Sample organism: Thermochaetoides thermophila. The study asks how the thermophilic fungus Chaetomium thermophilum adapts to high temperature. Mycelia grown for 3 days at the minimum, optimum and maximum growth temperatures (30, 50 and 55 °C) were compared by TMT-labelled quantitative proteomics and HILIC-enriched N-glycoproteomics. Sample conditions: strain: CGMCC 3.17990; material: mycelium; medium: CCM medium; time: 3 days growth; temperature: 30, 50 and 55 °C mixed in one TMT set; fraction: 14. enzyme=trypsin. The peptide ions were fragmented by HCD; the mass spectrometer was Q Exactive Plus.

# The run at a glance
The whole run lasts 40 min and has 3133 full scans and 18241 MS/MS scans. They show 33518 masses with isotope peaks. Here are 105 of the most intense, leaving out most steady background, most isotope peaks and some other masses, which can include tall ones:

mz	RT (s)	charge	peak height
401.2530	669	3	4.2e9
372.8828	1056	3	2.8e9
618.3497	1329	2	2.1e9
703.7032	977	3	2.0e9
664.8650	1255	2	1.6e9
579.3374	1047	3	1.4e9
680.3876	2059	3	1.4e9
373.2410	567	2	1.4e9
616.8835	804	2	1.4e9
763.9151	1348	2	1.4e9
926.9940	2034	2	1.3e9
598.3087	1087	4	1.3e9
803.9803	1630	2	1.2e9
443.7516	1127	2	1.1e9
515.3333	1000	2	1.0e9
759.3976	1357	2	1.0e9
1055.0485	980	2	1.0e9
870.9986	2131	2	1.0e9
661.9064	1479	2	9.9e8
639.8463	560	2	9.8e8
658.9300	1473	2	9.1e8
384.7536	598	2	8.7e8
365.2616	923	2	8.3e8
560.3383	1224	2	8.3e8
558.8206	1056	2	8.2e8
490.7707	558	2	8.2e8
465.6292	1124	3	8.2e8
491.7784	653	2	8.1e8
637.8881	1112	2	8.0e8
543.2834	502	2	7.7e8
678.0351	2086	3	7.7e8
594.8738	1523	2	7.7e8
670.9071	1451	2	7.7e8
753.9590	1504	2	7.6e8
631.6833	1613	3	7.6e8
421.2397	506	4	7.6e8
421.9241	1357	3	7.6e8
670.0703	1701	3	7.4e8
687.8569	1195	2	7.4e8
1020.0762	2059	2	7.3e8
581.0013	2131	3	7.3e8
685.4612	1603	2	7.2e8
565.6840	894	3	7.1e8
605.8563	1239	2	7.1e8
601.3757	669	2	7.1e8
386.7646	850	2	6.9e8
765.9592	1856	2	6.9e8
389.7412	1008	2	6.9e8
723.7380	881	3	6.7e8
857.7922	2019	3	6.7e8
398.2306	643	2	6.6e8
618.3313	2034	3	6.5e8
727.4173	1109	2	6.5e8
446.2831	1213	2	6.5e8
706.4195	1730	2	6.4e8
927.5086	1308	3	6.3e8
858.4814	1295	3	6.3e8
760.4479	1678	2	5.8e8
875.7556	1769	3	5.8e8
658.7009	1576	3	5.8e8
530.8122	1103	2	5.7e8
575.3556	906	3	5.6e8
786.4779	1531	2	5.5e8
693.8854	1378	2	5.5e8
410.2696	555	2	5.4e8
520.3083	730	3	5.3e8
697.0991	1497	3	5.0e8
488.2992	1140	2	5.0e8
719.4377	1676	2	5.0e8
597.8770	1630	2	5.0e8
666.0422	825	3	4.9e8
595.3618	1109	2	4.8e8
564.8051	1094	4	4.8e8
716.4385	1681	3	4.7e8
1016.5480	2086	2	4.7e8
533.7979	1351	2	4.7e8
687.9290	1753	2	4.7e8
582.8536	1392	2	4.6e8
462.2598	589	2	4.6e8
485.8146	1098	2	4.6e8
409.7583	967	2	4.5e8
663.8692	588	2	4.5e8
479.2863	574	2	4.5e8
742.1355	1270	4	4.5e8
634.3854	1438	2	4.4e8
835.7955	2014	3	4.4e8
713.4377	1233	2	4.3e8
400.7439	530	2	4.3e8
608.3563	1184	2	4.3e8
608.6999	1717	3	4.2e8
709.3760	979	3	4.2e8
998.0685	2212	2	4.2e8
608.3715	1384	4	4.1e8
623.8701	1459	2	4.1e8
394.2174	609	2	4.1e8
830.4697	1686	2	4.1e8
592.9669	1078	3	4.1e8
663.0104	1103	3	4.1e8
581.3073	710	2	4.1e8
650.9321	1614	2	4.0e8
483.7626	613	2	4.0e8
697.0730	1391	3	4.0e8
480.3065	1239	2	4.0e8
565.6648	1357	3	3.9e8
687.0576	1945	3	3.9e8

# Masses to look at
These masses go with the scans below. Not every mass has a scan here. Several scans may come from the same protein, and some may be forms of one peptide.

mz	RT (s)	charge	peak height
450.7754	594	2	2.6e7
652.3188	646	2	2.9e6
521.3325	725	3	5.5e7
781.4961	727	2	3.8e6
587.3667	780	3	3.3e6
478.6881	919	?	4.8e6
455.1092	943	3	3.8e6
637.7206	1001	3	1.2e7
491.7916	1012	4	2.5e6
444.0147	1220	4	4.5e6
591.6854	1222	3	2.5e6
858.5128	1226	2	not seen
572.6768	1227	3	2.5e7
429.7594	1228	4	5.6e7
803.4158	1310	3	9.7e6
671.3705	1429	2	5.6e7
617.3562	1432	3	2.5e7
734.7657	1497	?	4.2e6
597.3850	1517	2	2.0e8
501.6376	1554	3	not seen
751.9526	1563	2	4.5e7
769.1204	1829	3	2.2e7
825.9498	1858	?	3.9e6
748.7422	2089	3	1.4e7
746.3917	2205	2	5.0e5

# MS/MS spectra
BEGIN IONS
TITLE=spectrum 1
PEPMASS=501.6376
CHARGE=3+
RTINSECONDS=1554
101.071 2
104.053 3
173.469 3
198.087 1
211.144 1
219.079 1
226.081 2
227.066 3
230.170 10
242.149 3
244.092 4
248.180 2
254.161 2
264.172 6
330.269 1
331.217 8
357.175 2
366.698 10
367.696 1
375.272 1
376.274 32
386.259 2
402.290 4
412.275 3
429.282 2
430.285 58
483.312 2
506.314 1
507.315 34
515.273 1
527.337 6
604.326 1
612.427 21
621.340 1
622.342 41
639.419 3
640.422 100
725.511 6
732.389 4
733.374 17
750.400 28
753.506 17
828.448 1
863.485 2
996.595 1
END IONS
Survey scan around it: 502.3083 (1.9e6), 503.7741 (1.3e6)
ID: [TMT6plex]-TVPLIQDMK[TMT6plex]
Confidence in the match: confident, 99%
What each peak is:
101.07  immonium Q
104.05  immonium M
211.14  internal PL
230.17  whole tag
242.15  internal IQ
244.09  internal QD
254.16  y2²⁺
331.22  b1
357.18  internal IQD
366.70  y4-H2O²⁺
376.27  y1
402.29  a2
412.28  b2-H2O
430.29  b2
507.32  y2
527.34  b3
604.33  y3-H2O
612.43  a4
622.34  y3
640.42  b4
725.51  a5
732.39  y4-H2O
733.37  y4-NH3
750.40  y4
753.51  b5
863.49  y5
996.60  b7

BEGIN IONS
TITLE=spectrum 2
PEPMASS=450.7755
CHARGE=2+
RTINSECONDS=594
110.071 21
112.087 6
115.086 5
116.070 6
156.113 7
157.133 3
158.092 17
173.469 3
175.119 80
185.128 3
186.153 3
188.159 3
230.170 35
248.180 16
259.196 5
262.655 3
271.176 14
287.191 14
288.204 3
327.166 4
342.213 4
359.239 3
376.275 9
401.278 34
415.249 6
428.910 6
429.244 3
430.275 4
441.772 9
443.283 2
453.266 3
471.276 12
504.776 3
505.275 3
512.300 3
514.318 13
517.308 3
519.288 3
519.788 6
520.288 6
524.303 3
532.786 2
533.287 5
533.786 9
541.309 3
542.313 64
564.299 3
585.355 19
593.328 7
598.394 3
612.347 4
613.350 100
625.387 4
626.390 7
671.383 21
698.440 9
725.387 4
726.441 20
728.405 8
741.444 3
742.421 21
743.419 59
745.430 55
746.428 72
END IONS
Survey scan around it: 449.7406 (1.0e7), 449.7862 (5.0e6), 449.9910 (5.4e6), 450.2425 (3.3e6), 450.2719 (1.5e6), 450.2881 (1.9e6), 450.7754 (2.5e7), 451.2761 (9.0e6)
ID: [TMT6plex]-GPSAALR
Confidence in the match: confident, 99%
What each peak is:
112.09  immonium R-NH3
157.13  internal AL-CO
158.09  y1-NH3
175.12  y1
185.13  internal AL
230.17  whole tag
259.20  a1
271.18  y2-NH3
287.19  b1
288.20  y2
327.17  internal PSAA
342.21  y3-NH3
359.24  y3
430.28  y4
441.77  p-H2O²⁺
443.28  a3
453.27  b3-H2O
471.28  b3
514.32  a4
517.31  y5
524.30  b4-H2O
542.31  b4
585.36  a5
613.35  b5
698.44  a6
726.44  b6

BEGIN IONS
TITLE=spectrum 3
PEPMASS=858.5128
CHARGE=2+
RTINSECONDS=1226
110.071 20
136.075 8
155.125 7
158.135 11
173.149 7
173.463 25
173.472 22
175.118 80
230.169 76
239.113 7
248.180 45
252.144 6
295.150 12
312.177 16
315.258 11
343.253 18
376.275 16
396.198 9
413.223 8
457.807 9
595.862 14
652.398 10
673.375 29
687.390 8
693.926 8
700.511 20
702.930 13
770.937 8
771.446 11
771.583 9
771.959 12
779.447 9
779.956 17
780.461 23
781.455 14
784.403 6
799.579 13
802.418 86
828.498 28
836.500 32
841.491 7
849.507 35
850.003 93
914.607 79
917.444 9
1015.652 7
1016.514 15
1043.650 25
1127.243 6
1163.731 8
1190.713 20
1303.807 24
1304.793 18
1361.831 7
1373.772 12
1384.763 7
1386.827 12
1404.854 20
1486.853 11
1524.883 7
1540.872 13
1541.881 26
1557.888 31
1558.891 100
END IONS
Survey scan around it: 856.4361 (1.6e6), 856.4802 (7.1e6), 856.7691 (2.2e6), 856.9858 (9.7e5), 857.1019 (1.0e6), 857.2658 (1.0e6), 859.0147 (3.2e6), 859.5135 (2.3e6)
ID: [TMT6plex]-LK[TMT6plex]VDEFITHR
Confidence in the match: confident, 99%
What each peak is:
110.07  immonium H
175.12  y1
230.17  whole tag
239.11  internal TH
295.15  y2-NH3
312.18  y2
315.26  a1
343.25  b1
396.20  y3-NH3
413.22  y3
595.86  b6²⁺
652.40  b7²⁺
673.38  y5
687.39  y9²⁺
693.93  b8-H2O²⁺
700.51  b2
702.93  b8²⁺
771.58  a3
784.40  y6-H2O
799.58  b3
802.42  y6
849.51  p-H2O²⁺
850.00  p-NH3²⁺
914.61  b4
917.44  y7
1015.65  a5
1016.51  y8
1043.65  b5
1190.71  b6
1303.81  b7
1373.77  y9
1386.83  b8-H2O
1404.85  b8
1524.88  b9-NH3

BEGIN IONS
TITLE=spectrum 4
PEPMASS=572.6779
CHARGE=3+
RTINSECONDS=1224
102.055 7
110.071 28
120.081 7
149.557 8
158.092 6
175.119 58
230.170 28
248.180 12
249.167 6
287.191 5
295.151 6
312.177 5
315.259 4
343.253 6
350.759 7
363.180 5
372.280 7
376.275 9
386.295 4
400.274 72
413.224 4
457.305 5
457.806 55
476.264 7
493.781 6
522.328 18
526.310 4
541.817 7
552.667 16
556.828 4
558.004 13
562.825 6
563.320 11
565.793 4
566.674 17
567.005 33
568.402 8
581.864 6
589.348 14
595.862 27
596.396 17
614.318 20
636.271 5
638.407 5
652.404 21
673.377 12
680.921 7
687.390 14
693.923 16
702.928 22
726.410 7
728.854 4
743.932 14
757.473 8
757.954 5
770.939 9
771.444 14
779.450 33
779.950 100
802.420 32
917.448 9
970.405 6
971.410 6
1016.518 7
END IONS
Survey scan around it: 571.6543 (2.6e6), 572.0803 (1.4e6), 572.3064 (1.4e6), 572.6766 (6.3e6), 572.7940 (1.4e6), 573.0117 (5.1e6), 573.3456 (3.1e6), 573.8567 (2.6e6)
The same neutral mass as scan 3, in a different charge state and at about the same time. Recurring here: that scan's y1, y2, y3, y5, y6, y7, y8 and y9²⁺.
ID: [TMT6plex]-LK[TMT6plex]VDEFITHR
Confidence in the match: confident, 99%
What each peak is:
102.06  immonium E
110.07  immonium H
120.08  immonium F
158.09  y1-NH3
175.12  y1
230.17  whole tag
295.15  y2-NH3
312.18  y2
315.26  a1
343.25  b1
350.76  b2²⁺
413.22  y3
457.81  b4²⁺
522.33  b5²⁺
526.31  y4
566.67  p-H2O³⁺
567.01  p-NH3³⁺
595.86  b6²⁺
652.40  b7²⁺
673.38  y5
687.39  y9²⁺
693.92  b8-H2O²⁺
702.93  b8²⁺
802.42  y6
917.45  y7
1016.52  y8

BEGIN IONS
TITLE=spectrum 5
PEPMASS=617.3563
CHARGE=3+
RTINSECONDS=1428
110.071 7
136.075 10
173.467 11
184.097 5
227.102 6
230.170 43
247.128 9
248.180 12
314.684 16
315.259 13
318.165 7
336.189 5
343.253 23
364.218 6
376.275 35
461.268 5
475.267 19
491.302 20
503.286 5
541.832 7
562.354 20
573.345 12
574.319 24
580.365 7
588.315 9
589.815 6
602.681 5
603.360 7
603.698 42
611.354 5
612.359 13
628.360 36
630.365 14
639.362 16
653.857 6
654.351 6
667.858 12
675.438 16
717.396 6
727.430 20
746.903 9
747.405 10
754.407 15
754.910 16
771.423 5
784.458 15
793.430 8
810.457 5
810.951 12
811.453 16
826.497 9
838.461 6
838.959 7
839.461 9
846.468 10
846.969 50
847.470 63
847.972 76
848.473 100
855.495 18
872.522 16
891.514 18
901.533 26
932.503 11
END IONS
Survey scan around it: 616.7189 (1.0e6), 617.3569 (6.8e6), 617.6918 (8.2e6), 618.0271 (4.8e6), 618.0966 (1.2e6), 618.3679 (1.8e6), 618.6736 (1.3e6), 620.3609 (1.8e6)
ID: [TMT6plex]-LTEGYRPELWK[TMT6plex]
Confidence in the match: confident, 99%
What each peak is:
136.08  immonium Y
230.17  whole tag
315.26  a1
343.25  b1
376.28  y1
475.27  b6²⁺
562.35  y2
573.35  b3
588.32  b8²⁺
611.35  p-H2O³⁺
612.36  b4-H2O
630.37  b4
639.36  y8²⁺
675.44  y3
754.41  y10²⁺
754.91  y10²⁺ 13C
793.43  b5
901.53  y5
932.50  b6-NH3

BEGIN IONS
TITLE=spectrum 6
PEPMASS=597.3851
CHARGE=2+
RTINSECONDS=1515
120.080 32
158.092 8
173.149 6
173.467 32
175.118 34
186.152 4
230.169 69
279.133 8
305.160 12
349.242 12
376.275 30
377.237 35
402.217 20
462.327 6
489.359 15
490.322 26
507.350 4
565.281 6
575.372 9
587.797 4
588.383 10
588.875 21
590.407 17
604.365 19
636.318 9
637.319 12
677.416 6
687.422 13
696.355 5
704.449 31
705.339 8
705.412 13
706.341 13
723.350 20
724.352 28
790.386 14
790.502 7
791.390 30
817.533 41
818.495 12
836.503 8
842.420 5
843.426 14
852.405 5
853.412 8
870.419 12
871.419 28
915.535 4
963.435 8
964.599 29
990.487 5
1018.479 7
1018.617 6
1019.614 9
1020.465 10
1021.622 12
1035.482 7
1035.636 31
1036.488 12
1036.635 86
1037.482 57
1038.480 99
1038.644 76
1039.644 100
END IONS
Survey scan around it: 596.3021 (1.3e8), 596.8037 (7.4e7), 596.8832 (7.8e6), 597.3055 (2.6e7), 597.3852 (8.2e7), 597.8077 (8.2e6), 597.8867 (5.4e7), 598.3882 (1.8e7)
ID: not identified
Part of the spectrum fits: [TMT6plex]-GDYASFFR (2+), giving y1 175.12, b2 402.22, b3 565.28, b4 636.32, b5 723.35, y6 790.39, b6 870.42

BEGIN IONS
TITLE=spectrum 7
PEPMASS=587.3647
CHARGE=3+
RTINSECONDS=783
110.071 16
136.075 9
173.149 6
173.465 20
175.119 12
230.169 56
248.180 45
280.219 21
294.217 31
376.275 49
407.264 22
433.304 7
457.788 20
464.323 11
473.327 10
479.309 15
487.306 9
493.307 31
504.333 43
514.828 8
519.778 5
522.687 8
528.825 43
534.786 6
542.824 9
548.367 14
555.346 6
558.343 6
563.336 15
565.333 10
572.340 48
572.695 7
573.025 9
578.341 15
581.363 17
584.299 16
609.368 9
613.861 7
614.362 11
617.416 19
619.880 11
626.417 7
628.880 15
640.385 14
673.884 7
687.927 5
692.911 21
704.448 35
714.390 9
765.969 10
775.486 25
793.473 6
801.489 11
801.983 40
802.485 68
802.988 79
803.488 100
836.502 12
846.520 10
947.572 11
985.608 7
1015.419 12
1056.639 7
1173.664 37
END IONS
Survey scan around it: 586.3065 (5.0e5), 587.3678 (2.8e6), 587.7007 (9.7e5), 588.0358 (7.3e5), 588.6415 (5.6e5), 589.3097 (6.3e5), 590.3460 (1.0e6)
ID: [TMT6plex]-K[TMT6plex]PETAASLQK[TMT6plex]
Confidence in the match: confident, 99%
What each peak is:
230.17  whole tag
294.22  b1²⁺
376.28  y1
407.26  b3²⁺
457.79  b4²⁺
487.31  y2-NH3
493.31  b5²⁺
504.33  y2
528.83  b6²⁺
563.34  b7-H2O²⁺
572.34  b7²⁺
581.36  p-H2O³⁺
617.42  y3
619.88  b8-H2O²⁺
628.88  b8²⁺
692.91  b9²⁺
704.45  y4
775.49  y5
846.52  y6
947.57  y7
985.61  b5
1056.64  b6
1173.66  y9

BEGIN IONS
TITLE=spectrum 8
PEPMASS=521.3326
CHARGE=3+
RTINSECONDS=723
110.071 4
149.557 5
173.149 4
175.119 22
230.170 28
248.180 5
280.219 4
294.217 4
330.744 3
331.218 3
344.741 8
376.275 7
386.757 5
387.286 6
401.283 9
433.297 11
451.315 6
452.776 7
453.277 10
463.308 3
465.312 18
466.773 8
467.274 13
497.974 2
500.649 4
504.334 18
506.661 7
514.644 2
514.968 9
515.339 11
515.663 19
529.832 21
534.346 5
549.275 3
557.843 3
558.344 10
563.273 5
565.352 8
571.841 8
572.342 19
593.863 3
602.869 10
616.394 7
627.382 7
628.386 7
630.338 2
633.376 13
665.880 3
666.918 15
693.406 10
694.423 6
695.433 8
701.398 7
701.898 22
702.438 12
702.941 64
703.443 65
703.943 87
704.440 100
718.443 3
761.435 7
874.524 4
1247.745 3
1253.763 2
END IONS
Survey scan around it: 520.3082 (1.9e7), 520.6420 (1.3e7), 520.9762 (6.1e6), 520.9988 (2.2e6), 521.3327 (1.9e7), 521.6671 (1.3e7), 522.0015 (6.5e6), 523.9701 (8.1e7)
ID: [TMT6plex]-TK[TMT6plex]LQEAGK[TMT6plex]
Confidence in the match: confident, 99%
What each peak is:
230.17  whole tag
331.22  b1
344.74  b2²⁺
376.28  y1
401.28  b3²⁺
433.30  y2
465.31  b4²⁺
504.33  y3
515.66  p-NH3³⁺
529.83  b5²⁺
565.35  b6²⁺
593.86  b7²⁺
616.39  y7²⁺
633.38  y4
761.44  y5
874.52  y6

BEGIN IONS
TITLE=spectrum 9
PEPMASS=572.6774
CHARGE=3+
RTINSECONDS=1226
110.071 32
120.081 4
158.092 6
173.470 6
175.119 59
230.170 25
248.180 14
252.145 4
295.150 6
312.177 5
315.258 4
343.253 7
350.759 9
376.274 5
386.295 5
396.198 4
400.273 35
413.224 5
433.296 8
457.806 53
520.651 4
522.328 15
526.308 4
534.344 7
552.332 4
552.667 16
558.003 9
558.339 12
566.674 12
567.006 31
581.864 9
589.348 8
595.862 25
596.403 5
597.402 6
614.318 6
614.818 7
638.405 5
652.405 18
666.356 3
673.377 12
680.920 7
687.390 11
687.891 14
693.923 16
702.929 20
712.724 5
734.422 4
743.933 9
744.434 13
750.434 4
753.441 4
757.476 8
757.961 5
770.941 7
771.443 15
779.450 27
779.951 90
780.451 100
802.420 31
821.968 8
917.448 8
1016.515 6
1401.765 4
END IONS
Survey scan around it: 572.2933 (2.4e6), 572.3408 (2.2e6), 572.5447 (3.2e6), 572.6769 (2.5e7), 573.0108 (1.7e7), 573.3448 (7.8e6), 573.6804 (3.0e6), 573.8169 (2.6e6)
Same neutral mass as scan 3, at another charge and at about the same time. Shared peaks include that scan's y1, y2, y3, y5, y6, y7, y8 and y9²⁺.
ID: [TMT6plex]-LK[TMT6plex]VDEFITHR
Confidence in the match: confident, 99%
What each peak is:
110.07  immonium H
120.08  immonium F
158.09  y1-NH3
175.12  y1
230.17  whole tag
295.15  y2-NH3
312.18  y2
315.26  a1
343.25  b1
350.76  b2²⁺
396.20  y3-NH3
413.22  y3
457.81  b4²⁺
522.33  b5²⁺
526.31  y4
566.67  p-H2O³⁺
567.01  p-NH3³⁺
595.86  b6²⁺
652.41  b7²⁺
673.38  y5
687.39  y9²⁺
687.89  y9²⁺ 13C
693.92  b8-H2O²⁺
702.93  b8²⁺
802.42  y6
917.45  y7
1016.52  y8

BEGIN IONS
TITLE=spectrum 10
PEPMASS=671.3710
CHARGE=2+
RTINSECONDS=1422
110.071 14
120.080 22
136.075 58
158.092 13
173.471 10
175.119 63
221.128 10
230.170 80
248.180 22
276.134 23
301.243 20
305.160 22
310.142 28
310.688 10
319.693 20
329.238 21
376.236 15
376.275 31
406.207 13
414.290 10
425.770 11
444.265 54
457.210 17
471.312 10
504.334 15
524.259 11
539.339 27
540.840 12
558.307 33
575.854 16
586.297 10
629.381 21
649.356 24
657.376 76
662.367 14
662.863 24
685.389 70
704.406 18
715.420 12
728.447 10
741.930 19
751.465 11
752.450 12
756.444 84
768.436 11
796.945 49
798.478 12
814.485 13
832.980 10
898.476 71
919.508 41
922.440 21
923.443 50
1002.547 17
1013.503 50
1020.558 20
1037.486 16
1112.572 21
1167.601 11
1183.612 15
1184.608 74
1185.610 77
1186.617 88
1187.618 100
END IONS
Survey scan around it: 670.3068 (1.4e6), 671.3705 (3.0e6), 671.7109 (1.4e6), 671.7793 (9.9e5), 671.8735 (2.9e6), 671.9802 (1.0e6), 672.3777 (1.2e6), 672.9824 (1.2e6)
ID: [TMT6plex]-VN[Deamidated]NVVYTFR
Confidence in the match: confident, 99%
What each peak is:
120.08  immonium F
136.08  immonium Y
158.09  y1-NH3
175.12  y1
230.17  whole tag
301.24  a1
305.16  y2-NH3
329.24  b1
406.21  y3-NH3
444.27  b2
558.31  b3
586.30  y4
629.38  a4
657.38  b4
662.37  p-H2O²⁺
662.86  p-NH3²⁺
728.45  a5
756.44  b5
898.48  y7
919.51  b6
1002.55  b7-H2O
1013.50  y8
1020.56  b7

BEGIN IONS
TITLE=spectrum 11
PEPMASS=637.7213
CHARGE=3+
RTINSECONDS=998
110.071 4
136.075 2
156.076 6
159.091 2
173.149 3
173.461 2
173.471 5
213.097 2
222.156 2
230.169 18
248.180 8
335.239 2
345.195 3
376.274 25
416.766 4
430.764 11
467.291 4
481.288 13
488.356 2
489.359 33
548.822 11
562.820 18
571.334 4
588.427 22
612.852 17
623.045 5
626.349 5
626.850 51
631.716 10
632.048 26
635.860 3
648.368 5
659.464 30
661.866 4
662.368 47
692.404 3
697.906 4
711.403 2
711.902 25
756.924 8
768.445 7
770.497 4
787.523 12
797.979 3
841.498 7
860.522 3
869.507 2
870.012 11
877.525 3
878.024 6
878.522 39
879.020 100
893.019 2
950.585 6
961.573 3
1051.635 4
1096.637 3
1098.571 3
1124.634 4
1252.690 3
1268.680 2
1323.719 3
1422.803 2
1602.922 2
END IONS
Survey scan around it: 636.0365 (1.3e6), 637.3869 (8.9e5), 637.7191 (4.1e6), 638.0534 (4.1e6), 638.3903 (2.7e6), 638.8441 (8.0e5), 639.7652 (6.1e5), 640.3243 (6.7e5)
ID: [TMT6plex]-SK[TMT6plex]GETYQAVLK[TMT6plex]
Confidence in the match: confident, 99%
What each peak is:
136.08  immonium Y
230.17  whole tag
376.27  y1
430.76  b4²⁺
481.29  b5²⁺
489.36  y2
562.82  b6²⁺
588.43  y3
626.85  b7²⁺
631.72  p-H2O³⁺
632.05  p-NH3³⁺
659.46  y4
662.37  b8²⁺
711.90  b9²⁺
768.45  b10²⁺
770.50  y5-NH3
787.52  y5
797.98  y10²⁺
860.52  b4
950.59  y6
961.57  b5
1051.64  y7
1096.64  a6
1124.63  b6
1252.69  b7
1323.72  b8
1422.80  b9

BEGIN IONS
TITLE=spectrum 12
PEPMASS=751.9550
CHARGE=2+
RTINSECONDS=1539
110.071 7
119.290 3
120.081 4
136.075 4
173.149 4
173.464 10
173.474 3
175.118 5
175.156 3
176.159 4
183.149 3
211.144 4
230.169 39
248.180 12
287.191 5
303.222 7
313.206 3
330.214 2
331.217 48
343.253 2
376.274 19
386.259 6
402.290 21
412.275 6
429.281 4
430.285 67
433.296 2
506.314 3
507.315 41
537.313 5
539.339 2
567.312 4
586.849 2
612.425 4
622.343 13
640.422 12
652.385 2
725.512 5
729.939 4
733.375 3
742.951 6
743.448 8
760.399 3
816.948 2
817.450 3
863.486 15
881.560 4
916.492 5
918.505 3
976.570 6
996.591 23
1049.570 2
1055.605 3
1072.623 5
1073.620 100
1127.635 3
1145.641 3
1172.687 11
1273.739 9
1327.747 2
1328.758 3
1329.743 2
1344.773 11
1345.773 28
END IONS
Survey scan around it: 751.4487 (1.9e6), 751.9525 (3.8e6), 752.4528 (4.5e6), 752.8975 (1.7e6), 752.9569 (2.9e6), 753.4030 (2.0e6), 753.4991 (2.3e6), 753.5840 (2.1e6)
The same neutral mass as scan 1, at another charge and at about the same time. Recurring here: scan 1's b1, b2, b4, b7, y1, y2, y3 and y5.
ID: [TMT6plex]-TVPLIQDMK[TMT6plex]
Confidence in the match: confident, 99%
What each peak is:
183.15  internal PL-CO
211.14  internal PL
230.17  whole tag
303.22  a1
331.22  b1
376.27  y1
402.29  a2
412.28  b2-H2O
430.29  b2
507.32  y2
537.31  y7²⁺
567.31  internal PLIQD
586.85  y8²⁺
612.43  a4
622.34  y3
640.42  b4
733.38  y4-NH3
742.95  p-H2O²⁺
743.45  p-H2O²⁺ 13C
863.49  y5
881.56  b6
976.57  y6
996.59  b7
1055.61  y7-H2O
1073.62  y7
1127.64  b8
1172.69  y8

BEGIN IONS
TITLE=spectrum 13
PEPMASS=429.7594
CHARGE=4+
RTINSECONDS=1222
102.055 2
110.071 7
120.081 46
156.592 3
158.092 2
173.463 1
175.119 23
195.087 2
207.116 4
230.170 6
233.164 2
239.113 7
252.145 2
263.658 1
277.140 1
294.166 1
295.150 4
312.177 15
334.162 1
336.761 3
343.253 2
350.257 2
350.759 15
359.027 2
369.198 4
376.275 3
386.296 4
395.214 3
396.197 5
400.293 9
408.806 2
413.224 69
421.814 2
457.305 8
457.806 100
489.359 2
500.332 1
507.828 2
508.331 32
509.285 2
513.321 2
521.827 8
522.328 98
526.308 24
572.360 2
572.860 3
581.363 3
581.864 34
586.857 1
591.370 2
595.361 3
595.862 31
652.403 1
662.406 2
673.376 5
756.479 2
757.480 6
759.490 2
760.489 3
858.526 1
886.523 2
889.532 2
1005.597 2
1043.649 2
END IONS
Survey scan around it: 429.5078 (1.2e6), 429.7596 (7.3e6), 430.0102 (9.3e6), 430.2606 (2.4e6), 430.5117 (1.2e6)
Same neutral mass as scan 9, in a different charge state and at about the same time. Recurring here: that scan's b5²⁺, b6²⁺, b7²⁺, y1, y2, y3, y4 and y5.
ID: [TMT6plex]-LK[TMT6plex]VDEFITHR
Confidence in the match: confident, 99%
What each peak is:
102.06  immonium E
110.07  immonium H
120.08  immonium F
156.59  y2²⁺
158.09  y1-NH3
175.12  y1
207.12  y3²⁺
230.17  whole tag
239.11  internal TH
263.66  y4²⁺
294.17  y2-H2O
295.15  y2-NH3
312.18  y2
343.25  b1
350.76  b2²⁺
395.21  y3-H2O
396.20  y3-NH3
400.29  b3²⁺
413.22  y3
457.81  b4²⁺
509.29  y4-NH3
513.32  b5-H2O²⁺
522.33  b5²⁺
526.31  y4
572.36  internal K[TMT6plex]VD
586.86  b6-H2O²⁺
595.86  b6²⁺
652.40  b7²⁺
673.38  y5
1043.65  b5

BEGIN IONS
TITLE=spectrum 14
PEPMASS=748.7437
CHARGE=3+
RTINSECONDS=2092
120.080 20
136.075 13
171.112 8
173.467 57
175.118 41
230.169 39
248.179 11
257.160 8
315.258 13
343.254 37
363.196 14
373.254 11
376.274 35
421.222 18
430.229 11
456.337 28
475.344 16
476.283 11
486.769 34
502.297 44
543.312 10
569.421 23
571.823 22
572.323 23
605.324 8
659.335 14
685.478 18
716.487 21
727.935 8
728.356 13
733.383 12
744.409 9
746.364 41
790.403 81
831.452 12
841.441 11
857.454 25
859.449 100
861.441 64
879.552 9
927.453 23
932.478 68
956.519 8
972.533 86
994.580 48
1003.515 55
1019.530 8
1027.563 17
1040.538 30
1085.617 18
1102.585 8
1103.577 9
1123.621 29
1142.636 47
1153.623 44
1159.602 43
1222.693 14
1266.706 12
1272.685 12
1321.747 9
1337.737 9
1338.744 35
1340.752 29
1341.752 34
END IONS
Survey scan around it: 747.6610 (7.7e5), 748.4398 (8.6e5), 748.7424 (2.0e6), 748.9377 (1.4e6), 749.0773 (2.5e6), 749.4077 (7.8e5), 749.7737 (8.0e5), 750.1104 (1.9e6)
ID: [TMT6plex]-GWGESIIIGVAAAGQEISTR
Confidence in the match: confident, 99%
What each peak is:
171.11  internal IG
175.12  y1
230.17  whole tag
363.20  y3
476.28  y4
502.30  a3
605.32  y5
659.34  b4
728.36  b5-H2O
733.38  y6
746.36  b5
790.40  y7
831.45  a6
841.44  b6-H2O
859.45  b6
861.44  y8
932.48  y9
972.53  b7
1003.52  y10
1085.62  b8
1102.59  y11
1142.64  b9
1159.60  y12
1272.69  y13

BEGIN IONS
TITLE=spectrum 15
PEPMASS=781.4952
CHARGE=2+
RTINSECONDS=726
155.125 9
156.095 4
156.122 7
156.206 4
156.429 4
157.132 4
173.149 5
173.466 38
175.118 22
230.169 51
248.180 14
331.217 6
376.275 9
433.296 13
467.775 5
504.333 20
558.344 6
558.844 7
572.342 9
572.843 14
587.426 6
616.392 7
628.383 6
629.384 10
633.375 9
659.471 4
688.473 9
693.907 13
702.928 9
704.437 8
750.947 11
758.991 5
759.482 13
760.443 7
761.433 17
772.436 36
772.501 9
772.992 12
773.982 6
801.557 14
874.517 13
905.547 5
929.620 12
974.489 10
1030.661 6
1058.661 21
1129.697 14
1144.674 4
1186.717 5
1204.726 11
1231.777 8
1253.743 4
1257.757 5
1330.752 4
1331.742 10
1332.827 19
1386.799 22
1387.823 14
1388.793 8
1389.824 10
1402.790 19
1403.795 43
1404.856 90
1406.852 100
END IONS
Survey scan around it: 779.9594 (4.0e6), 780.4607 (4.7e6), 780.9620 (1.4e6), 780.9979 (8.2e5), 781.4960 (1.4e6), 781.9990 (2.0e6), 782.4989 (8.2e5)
Same neutral mass as scan 8, in a different charge state and at about the same time. Shared peaks include that scan's b1, y1, y2, y3, y4, y5, y6 and y7²⁺.
ID: [TMT6plex]-TK[TMT6plex]LQEAGK[TMT6plex]
Confidence in the match: confident, 99%
What each peak is:
230.17  whole tag
331.22  b1
376.28  y1
433.30  y2
504.33  y3
616.39  y7²⁺
633.38  y4
688.47  b2
761.43  y5
801.56  b3
874.52  y6
929.62  b4
1030.66  a5
1058.66  b5
1129.70  b6
1186.72  b7
1231.78  y7

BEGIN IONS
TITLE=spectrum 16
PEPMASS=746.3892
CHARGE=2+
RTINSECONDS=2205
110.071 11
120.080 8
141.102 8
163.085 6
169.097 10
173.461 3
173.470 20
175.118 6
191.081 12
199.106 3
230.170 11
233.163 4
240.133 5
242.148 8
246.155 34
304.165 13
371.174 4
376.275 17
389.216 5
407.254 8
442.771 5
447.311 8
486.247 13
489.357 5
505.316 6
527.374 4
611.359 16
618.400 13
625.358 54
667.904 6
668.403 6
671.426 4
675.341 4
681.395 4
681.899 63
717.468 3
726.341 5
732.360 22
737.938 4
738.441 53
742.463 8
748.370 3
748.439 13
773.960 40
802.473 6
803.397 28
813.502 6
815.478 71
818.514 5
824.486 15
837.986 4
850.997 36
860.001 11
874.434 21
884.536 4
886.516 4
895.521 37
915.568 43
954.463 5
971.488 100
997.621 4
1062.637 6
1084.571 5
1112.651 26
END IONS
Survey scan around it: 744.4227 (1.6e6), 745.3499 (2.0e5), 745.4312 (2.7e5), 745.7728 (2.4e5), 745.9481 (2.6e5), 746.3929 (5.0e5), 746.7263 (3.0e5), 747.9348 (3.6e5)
ID: unknown

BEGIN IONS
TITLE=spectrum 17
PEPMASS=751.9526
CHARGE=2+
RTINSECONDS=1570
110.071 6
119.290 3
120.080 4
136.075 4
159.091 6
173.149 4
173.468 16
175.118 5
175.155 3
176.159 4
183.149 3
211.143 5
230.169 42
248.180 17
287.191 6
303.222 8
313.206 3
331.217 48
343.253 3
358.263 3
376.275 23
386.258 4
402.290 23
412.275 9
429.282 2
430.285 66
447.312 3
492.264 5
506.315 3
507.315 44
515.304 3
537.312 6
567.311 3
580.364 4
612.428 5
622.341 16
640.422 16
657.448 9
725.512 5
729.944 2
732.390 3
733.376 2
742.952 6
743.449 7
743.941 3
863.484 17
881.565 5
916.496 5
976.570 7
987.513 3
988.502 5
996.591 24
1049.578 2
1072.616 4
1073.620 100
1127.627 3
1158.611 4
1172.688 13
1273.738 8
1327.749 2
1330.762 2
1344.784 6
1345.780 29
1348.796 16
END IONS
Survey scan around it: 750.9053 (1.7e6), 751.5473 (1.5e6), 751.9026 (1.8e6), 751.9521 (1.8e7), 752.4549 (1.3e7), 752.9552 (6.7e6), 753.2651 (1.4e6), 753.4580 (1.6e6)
Same neutral mass as scan 1, at another charge and at about the same time. Shared peaks include that scan's b1, b2, b4, b7, y1, y2, y3 and y5.
ID: [TMT6plex]-TVPLIQDMK[TMT6plex]
Confidence in the match: confident, 99%
What each peak is:
183.15  internal PL-CO
211.14  internal PL
230.17  whole tag
303.22  a1
331.22  b1
358.26  y1-H2O
376.28  y1
402.29  a2
412.28  b2-H2O
430.29  b2
507.32  y2
537.31  y7²⁺
567.31  internal PLIQD
612.43  a4
622.34  y3
640.42  b4
732.39  y4-H2O
733.38  y4-NH3
742.95  p-H2O²⁺
743.45  p-H2O²⁺ 13C
863.48  y5
881.57  b6
976.57  y6
996.59  b7
1073.62  y7
1127.63  b8
1172.69  y8

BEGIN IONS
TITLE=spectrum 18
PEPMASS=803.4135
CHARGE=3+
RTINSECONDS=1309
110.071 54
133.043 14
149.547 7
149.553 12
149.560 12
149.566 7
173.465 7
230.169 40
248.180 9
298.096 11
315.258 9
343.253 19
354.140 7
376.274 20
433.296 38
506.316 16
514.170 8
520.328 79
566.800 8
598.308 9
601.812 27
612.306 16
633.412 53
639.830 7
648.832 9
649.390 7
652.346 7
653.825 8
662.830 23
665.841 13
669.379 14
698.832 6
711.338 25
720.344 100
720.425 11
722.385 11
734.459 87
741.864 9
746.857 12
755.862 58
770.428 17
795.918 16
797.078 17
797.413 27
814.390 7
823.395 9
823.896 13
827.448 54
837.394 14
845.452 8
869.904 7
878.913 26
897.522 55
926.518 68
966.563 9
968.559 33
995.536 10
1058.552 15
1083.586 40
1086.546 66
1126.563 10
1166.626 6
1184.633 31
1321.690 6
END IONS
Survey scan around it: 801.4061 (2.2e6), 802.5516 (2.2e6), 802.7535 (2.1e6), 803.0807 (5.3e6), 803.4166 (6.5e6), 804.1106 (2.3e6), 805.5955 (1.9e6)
ID: [TMT6plex]-IYYTGVC[Carbamidomethyl]HTDAYTLSGK[TMT6plex] selected as M+1
Confidence in the match: confident, 99%
What each peak is:
110.07  immonium H
133.04  immonium C(cam)
230.17  whole tag
298.10  internal C[Carbamidomethyl]H
315.26  a1
343.25  b1
354.14  internal HTD
376.27  y1
433.30  y2
506.32  b2
514.17  internal C[Carbamidomethyl]HTD
520.33  y3
612.31  b8²⁺
633.41  y4
652.35  y10-H2O²⁺
653.83  b9-H2O²⁺
662.83  b9²⁺
669.38  b3
711.34  b10-H2O²⁺
720.34  b10²⁺
734.46  y5
746.86  b11-H2O²⁺
755.86  b11²⁺
770.43  b4
797.08  p-H2O³⁺
797.41  p-NH3³⁺
827.45  b5
837.39  b12²⁺
878.91  b13-H2O²⁺
897.52  y6
926.52  b6
968.56  y7
1058.55  a7
1083.59  y8
1086.55  b7
1166.63  y9-H2O
1184.63  y9
1321.69  y10

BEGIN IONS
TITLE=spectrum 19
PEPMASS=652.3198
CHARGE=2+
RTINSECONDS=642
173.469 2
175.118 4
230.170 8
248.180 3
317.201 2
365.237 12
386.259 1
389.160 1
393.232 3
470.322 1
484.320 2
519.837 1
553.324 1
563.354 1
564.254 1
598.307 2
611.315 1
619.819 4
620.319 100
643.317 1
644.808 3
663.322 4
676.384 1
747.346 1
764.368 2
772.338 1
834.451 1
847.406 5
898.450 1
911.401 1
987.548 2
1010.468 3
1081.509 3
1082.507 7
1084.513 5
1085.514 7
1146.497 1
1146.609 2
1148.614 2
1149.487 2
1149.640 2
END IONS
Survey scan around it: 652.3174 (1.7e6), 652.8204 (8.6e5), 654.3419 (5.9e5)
ID: [TMT6plex]-YM[Oxidation]TVGTC[Carbamidomethyl]AR
Confidence in the match: probable, 90%
What each peak is:
175.12  y1
230.17  whole tag
365.24  a1
389.16  y3-NH3
393.23  b1
564.25  y5
620.32  p-CH4SO²⁺
643.32  p-H2O²⁺
663.32  y6
676.38  b4-CH4SO
747.35  y7-NH3
764.37  y7
834.45  b6-CH4SO
847.41  y8-CH4SO
898.45  b6
911.40  y8

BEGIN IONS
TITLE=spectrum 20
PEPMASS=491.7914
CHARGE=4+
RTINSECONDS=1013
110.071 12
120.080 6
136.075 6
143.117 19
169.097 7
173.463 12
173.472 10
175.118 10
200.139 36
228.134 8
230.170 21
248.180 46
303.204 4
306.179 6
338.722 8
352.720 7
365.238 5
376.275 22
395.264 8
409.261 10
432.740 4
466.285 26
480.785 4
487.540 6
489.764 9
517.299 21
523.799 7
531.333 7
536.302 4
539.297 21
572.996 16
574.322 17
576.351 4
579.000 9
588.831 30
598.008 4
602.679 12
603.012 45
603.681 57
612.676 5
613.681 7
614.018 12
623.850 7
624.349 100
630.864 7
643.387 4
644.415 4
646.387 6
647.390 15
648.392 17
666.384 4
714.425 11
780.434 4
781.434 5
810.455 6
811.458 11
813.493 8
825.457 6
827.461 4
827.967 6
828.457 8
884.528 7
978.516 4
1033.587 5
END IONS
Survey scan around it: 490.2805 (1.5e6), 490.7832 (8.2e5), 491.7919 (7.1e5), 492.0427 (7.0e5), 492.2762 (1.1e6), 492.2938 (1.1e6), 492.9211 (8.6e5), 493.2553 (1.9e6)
ID: [TMT6plex]-LTSIINTHHENVK[TMT6plex]
Confidence in the match: possible, 60%
What each peak is:
110.07  immonium H
230.17  whole tag
376.28  y1
531.33  b3
644.42  b4

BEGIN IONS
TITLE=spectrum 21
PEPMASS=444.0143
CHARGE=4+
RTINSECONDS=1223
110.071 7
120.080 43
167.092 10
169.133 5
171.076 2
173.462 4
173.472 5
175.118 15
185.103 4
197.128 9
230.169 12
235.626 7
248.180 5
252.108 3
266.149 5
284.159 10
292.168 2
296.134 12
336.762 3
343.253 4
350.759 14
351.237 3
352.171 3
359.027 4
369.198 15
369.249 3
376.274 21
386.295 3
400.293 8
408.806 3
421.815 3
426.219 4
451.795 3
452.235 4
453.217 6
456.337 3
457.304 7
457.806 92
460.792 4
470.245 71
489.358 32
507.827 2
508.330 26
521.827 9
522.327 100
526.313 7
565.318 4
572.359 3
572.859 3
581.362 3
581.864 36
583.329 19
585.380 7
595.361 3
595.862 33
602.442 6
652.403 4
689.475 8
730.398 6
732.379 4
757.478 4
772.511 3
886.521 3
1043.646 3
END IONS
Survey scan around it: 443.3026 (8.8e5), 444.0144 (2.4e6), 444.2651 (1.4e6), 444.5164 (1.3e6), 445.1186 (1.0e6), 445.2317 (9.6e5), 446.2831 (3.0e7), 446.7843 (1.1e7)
Relative to scan 4, the neutral mass is about 57.02 Da heavier. Recurring here: that scan's b1, b2²⁺, b4²⁺, b5²⁺, b6²⁺, b7²⁺ and y1. Moved by the same mass: scan 4's y2 to 369.20, y3 to 470.25, y4 to 583.33, y5 to 730.40.
ID: [TMT6plex]-LK[TMT6plex]VDEFITH[Carbamidomethyl]R
Confidence in the match: probable, 90%
What each peak is:
110.07  immonium H
120.08  immonium F
175.12  y1
185.10  y2²⁺
230.17  whole tag
235.63  y3²⁺
292.17  y4²⁺
296.13  internal TH[Carbamidomethyl]
343.25  b1
350.76  b2²⁺
352.17  y2-NH3
369.20  y2
400.29  b3²⁺
452.24  y3-H2O
453.22  y3-NH3
457.81  b4²⁺
470.25  y3
522.33  b5²⁺
565.32  y4-H2O
572.36  internal K[TMT6plex]VD
583.33  y4
595.86  b6²⁺
652.40  b7²⁺
730.40  y5
1043.65  b5

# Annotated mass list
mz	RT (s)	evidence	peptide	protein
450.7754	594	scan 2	[TMT6plex]-GPSAALR	Phosphoprotein phosphatase-like protein (G0S6T1)
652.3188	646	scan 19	[TMT6plex]-YM[Oxidation]TVGTC[Carbamidomethyl]AR	Diphthine methyl ester synthase (G0S6Q9)
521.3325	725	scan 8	[TMT6plex]-TK[TMT6plex]LQEAGK[TMT6plex]	Translationally-controlled tumor protein homolog (G0SHH3)
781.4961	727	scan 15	[TMT6plex]-TK[TMT6plex]LQEAGK[TMT6plex]	Translationally-controlled tumor protein homolog (G0SHH3)
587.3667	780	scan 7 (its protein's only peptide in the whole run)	[TMT6plex]-K[TMT6plex]PETAASLQK[TMT6plex]	Phenol 2-monooxygenase-like protein (G0SFV8) (rests on one peptide)
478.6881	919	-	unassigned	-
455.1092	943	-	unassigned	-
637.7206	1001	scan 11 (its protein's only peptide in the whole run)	[TMT6plex]-SK[TMT6plex]GETYQAVLK[TMT6plex]	NADP-dependent oxidoreductase domain-containing protein (G0S4W2) (rests on one peptide)
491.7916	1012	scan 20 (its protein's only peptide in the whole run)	[TMT6plex]-LTSIINTHHENVK[TMT6plex] (uncertain)	Glycerol-3-phosphate dehydrogenase [NAD(+)] (G0SC59), if the peptide is right (rests on one peptide)
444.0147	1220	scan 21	[TMT6plex]-LK[TMT6plex]VDEFITH[Carbamidomethyl]R	S-(hydroxymethyl)glutathione dehydrogenase (G0SDQ6)
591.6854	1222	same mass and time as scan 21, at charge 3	[TMT6plex]-LK[TMT6plex]VDEFITH[Carbamidomethyl]R	S-(hydroxymethyl)glutathione dehydrogenase (G0SDQ6)
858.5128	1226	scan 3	[TMT6plex]-LK[TMT6plex]VDEFITHR	S-(hydroxymethyl)glutathione dehydrogenase (G0SDQ6)
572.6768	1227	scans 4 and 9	[TMT6plex]-LK[TMT6plex]VDEFITHR	S-(hydroxymethyl)glutathione dehydrogenase (G0SDQ6)
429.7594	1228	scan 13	[TMT6plex]-LK[TMT6plex]VDEFITHR	S-(hydroxymethyl)glutathione dehydrogenase (G0SDQ6)
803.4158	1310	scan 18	[TMT6plex]-IYYTGVC[Carbamidomethyl]HTDAYTLSGK[TMT6plex] selected as M+1	S-(hydroxymethyl)glutathione dehydrogenase (G0SDQ6)
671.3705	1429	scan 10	[TMT6plex]-VN[Deamidated]NVVYTFR	Translationally-controlled tumor protein homolog (G0SHH3)
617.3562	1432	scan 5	[TMT6plex]-LTEGYRPELWK[TMT6plex]	Phosphoprotein phosphatase-like protein (G0S6T1)
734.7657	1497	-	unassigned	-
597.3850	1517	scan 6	unassigned	-
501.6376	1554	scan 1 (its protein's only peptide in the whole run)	[TMT6plex]-TVPLIQDMK[TMT6plex]	NIPSNAP domain-containing protein (G0S0N9) (rests on one peptide)
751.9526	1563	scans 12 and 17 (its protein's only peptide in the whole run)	[TMT6plex]-TVPLIQDMK[TMT6plex]	NIPSNAP domain-containing protein (G0S0N9) (rests on one peptide)
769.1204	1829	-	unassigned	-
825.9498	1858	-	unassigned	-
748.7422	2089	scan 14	[TMT6plex]-GWGESIIIGVAAAGQEISTR	S-(hydroxymethyl)glutathione dehydrogenase (G0SDQ6)
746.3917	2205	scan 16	unassigned	-

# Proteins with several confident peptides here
- Scans 2 and 5: 2 peptides of Phosphoprotein phosphatase-like protein (CTHT_0035490, G0S6T1, Chaetomium thermophilum). These scans cover residues 89-95 and 146-156 of its 161 residues.
- Scans 3, 4, 9, 13, 14, 18 and 21: 3 peptides of S-(hydroxymethyl)glutathione dehydrogenase (CTHT_0052630, G0SDQ6, Chaetomium thermophilum). These scans cover residues 44-60, 292-311 and 347-356 of its 384 residues.
- Scans 8, 10 and 15: 2 peptides of Translationally-controlled tumor protein homolog (CTHT_0070020, G0SHH3, Chaetomium thermophilum). These scans cover residues 65-73 and 97-104 of its 170 residues.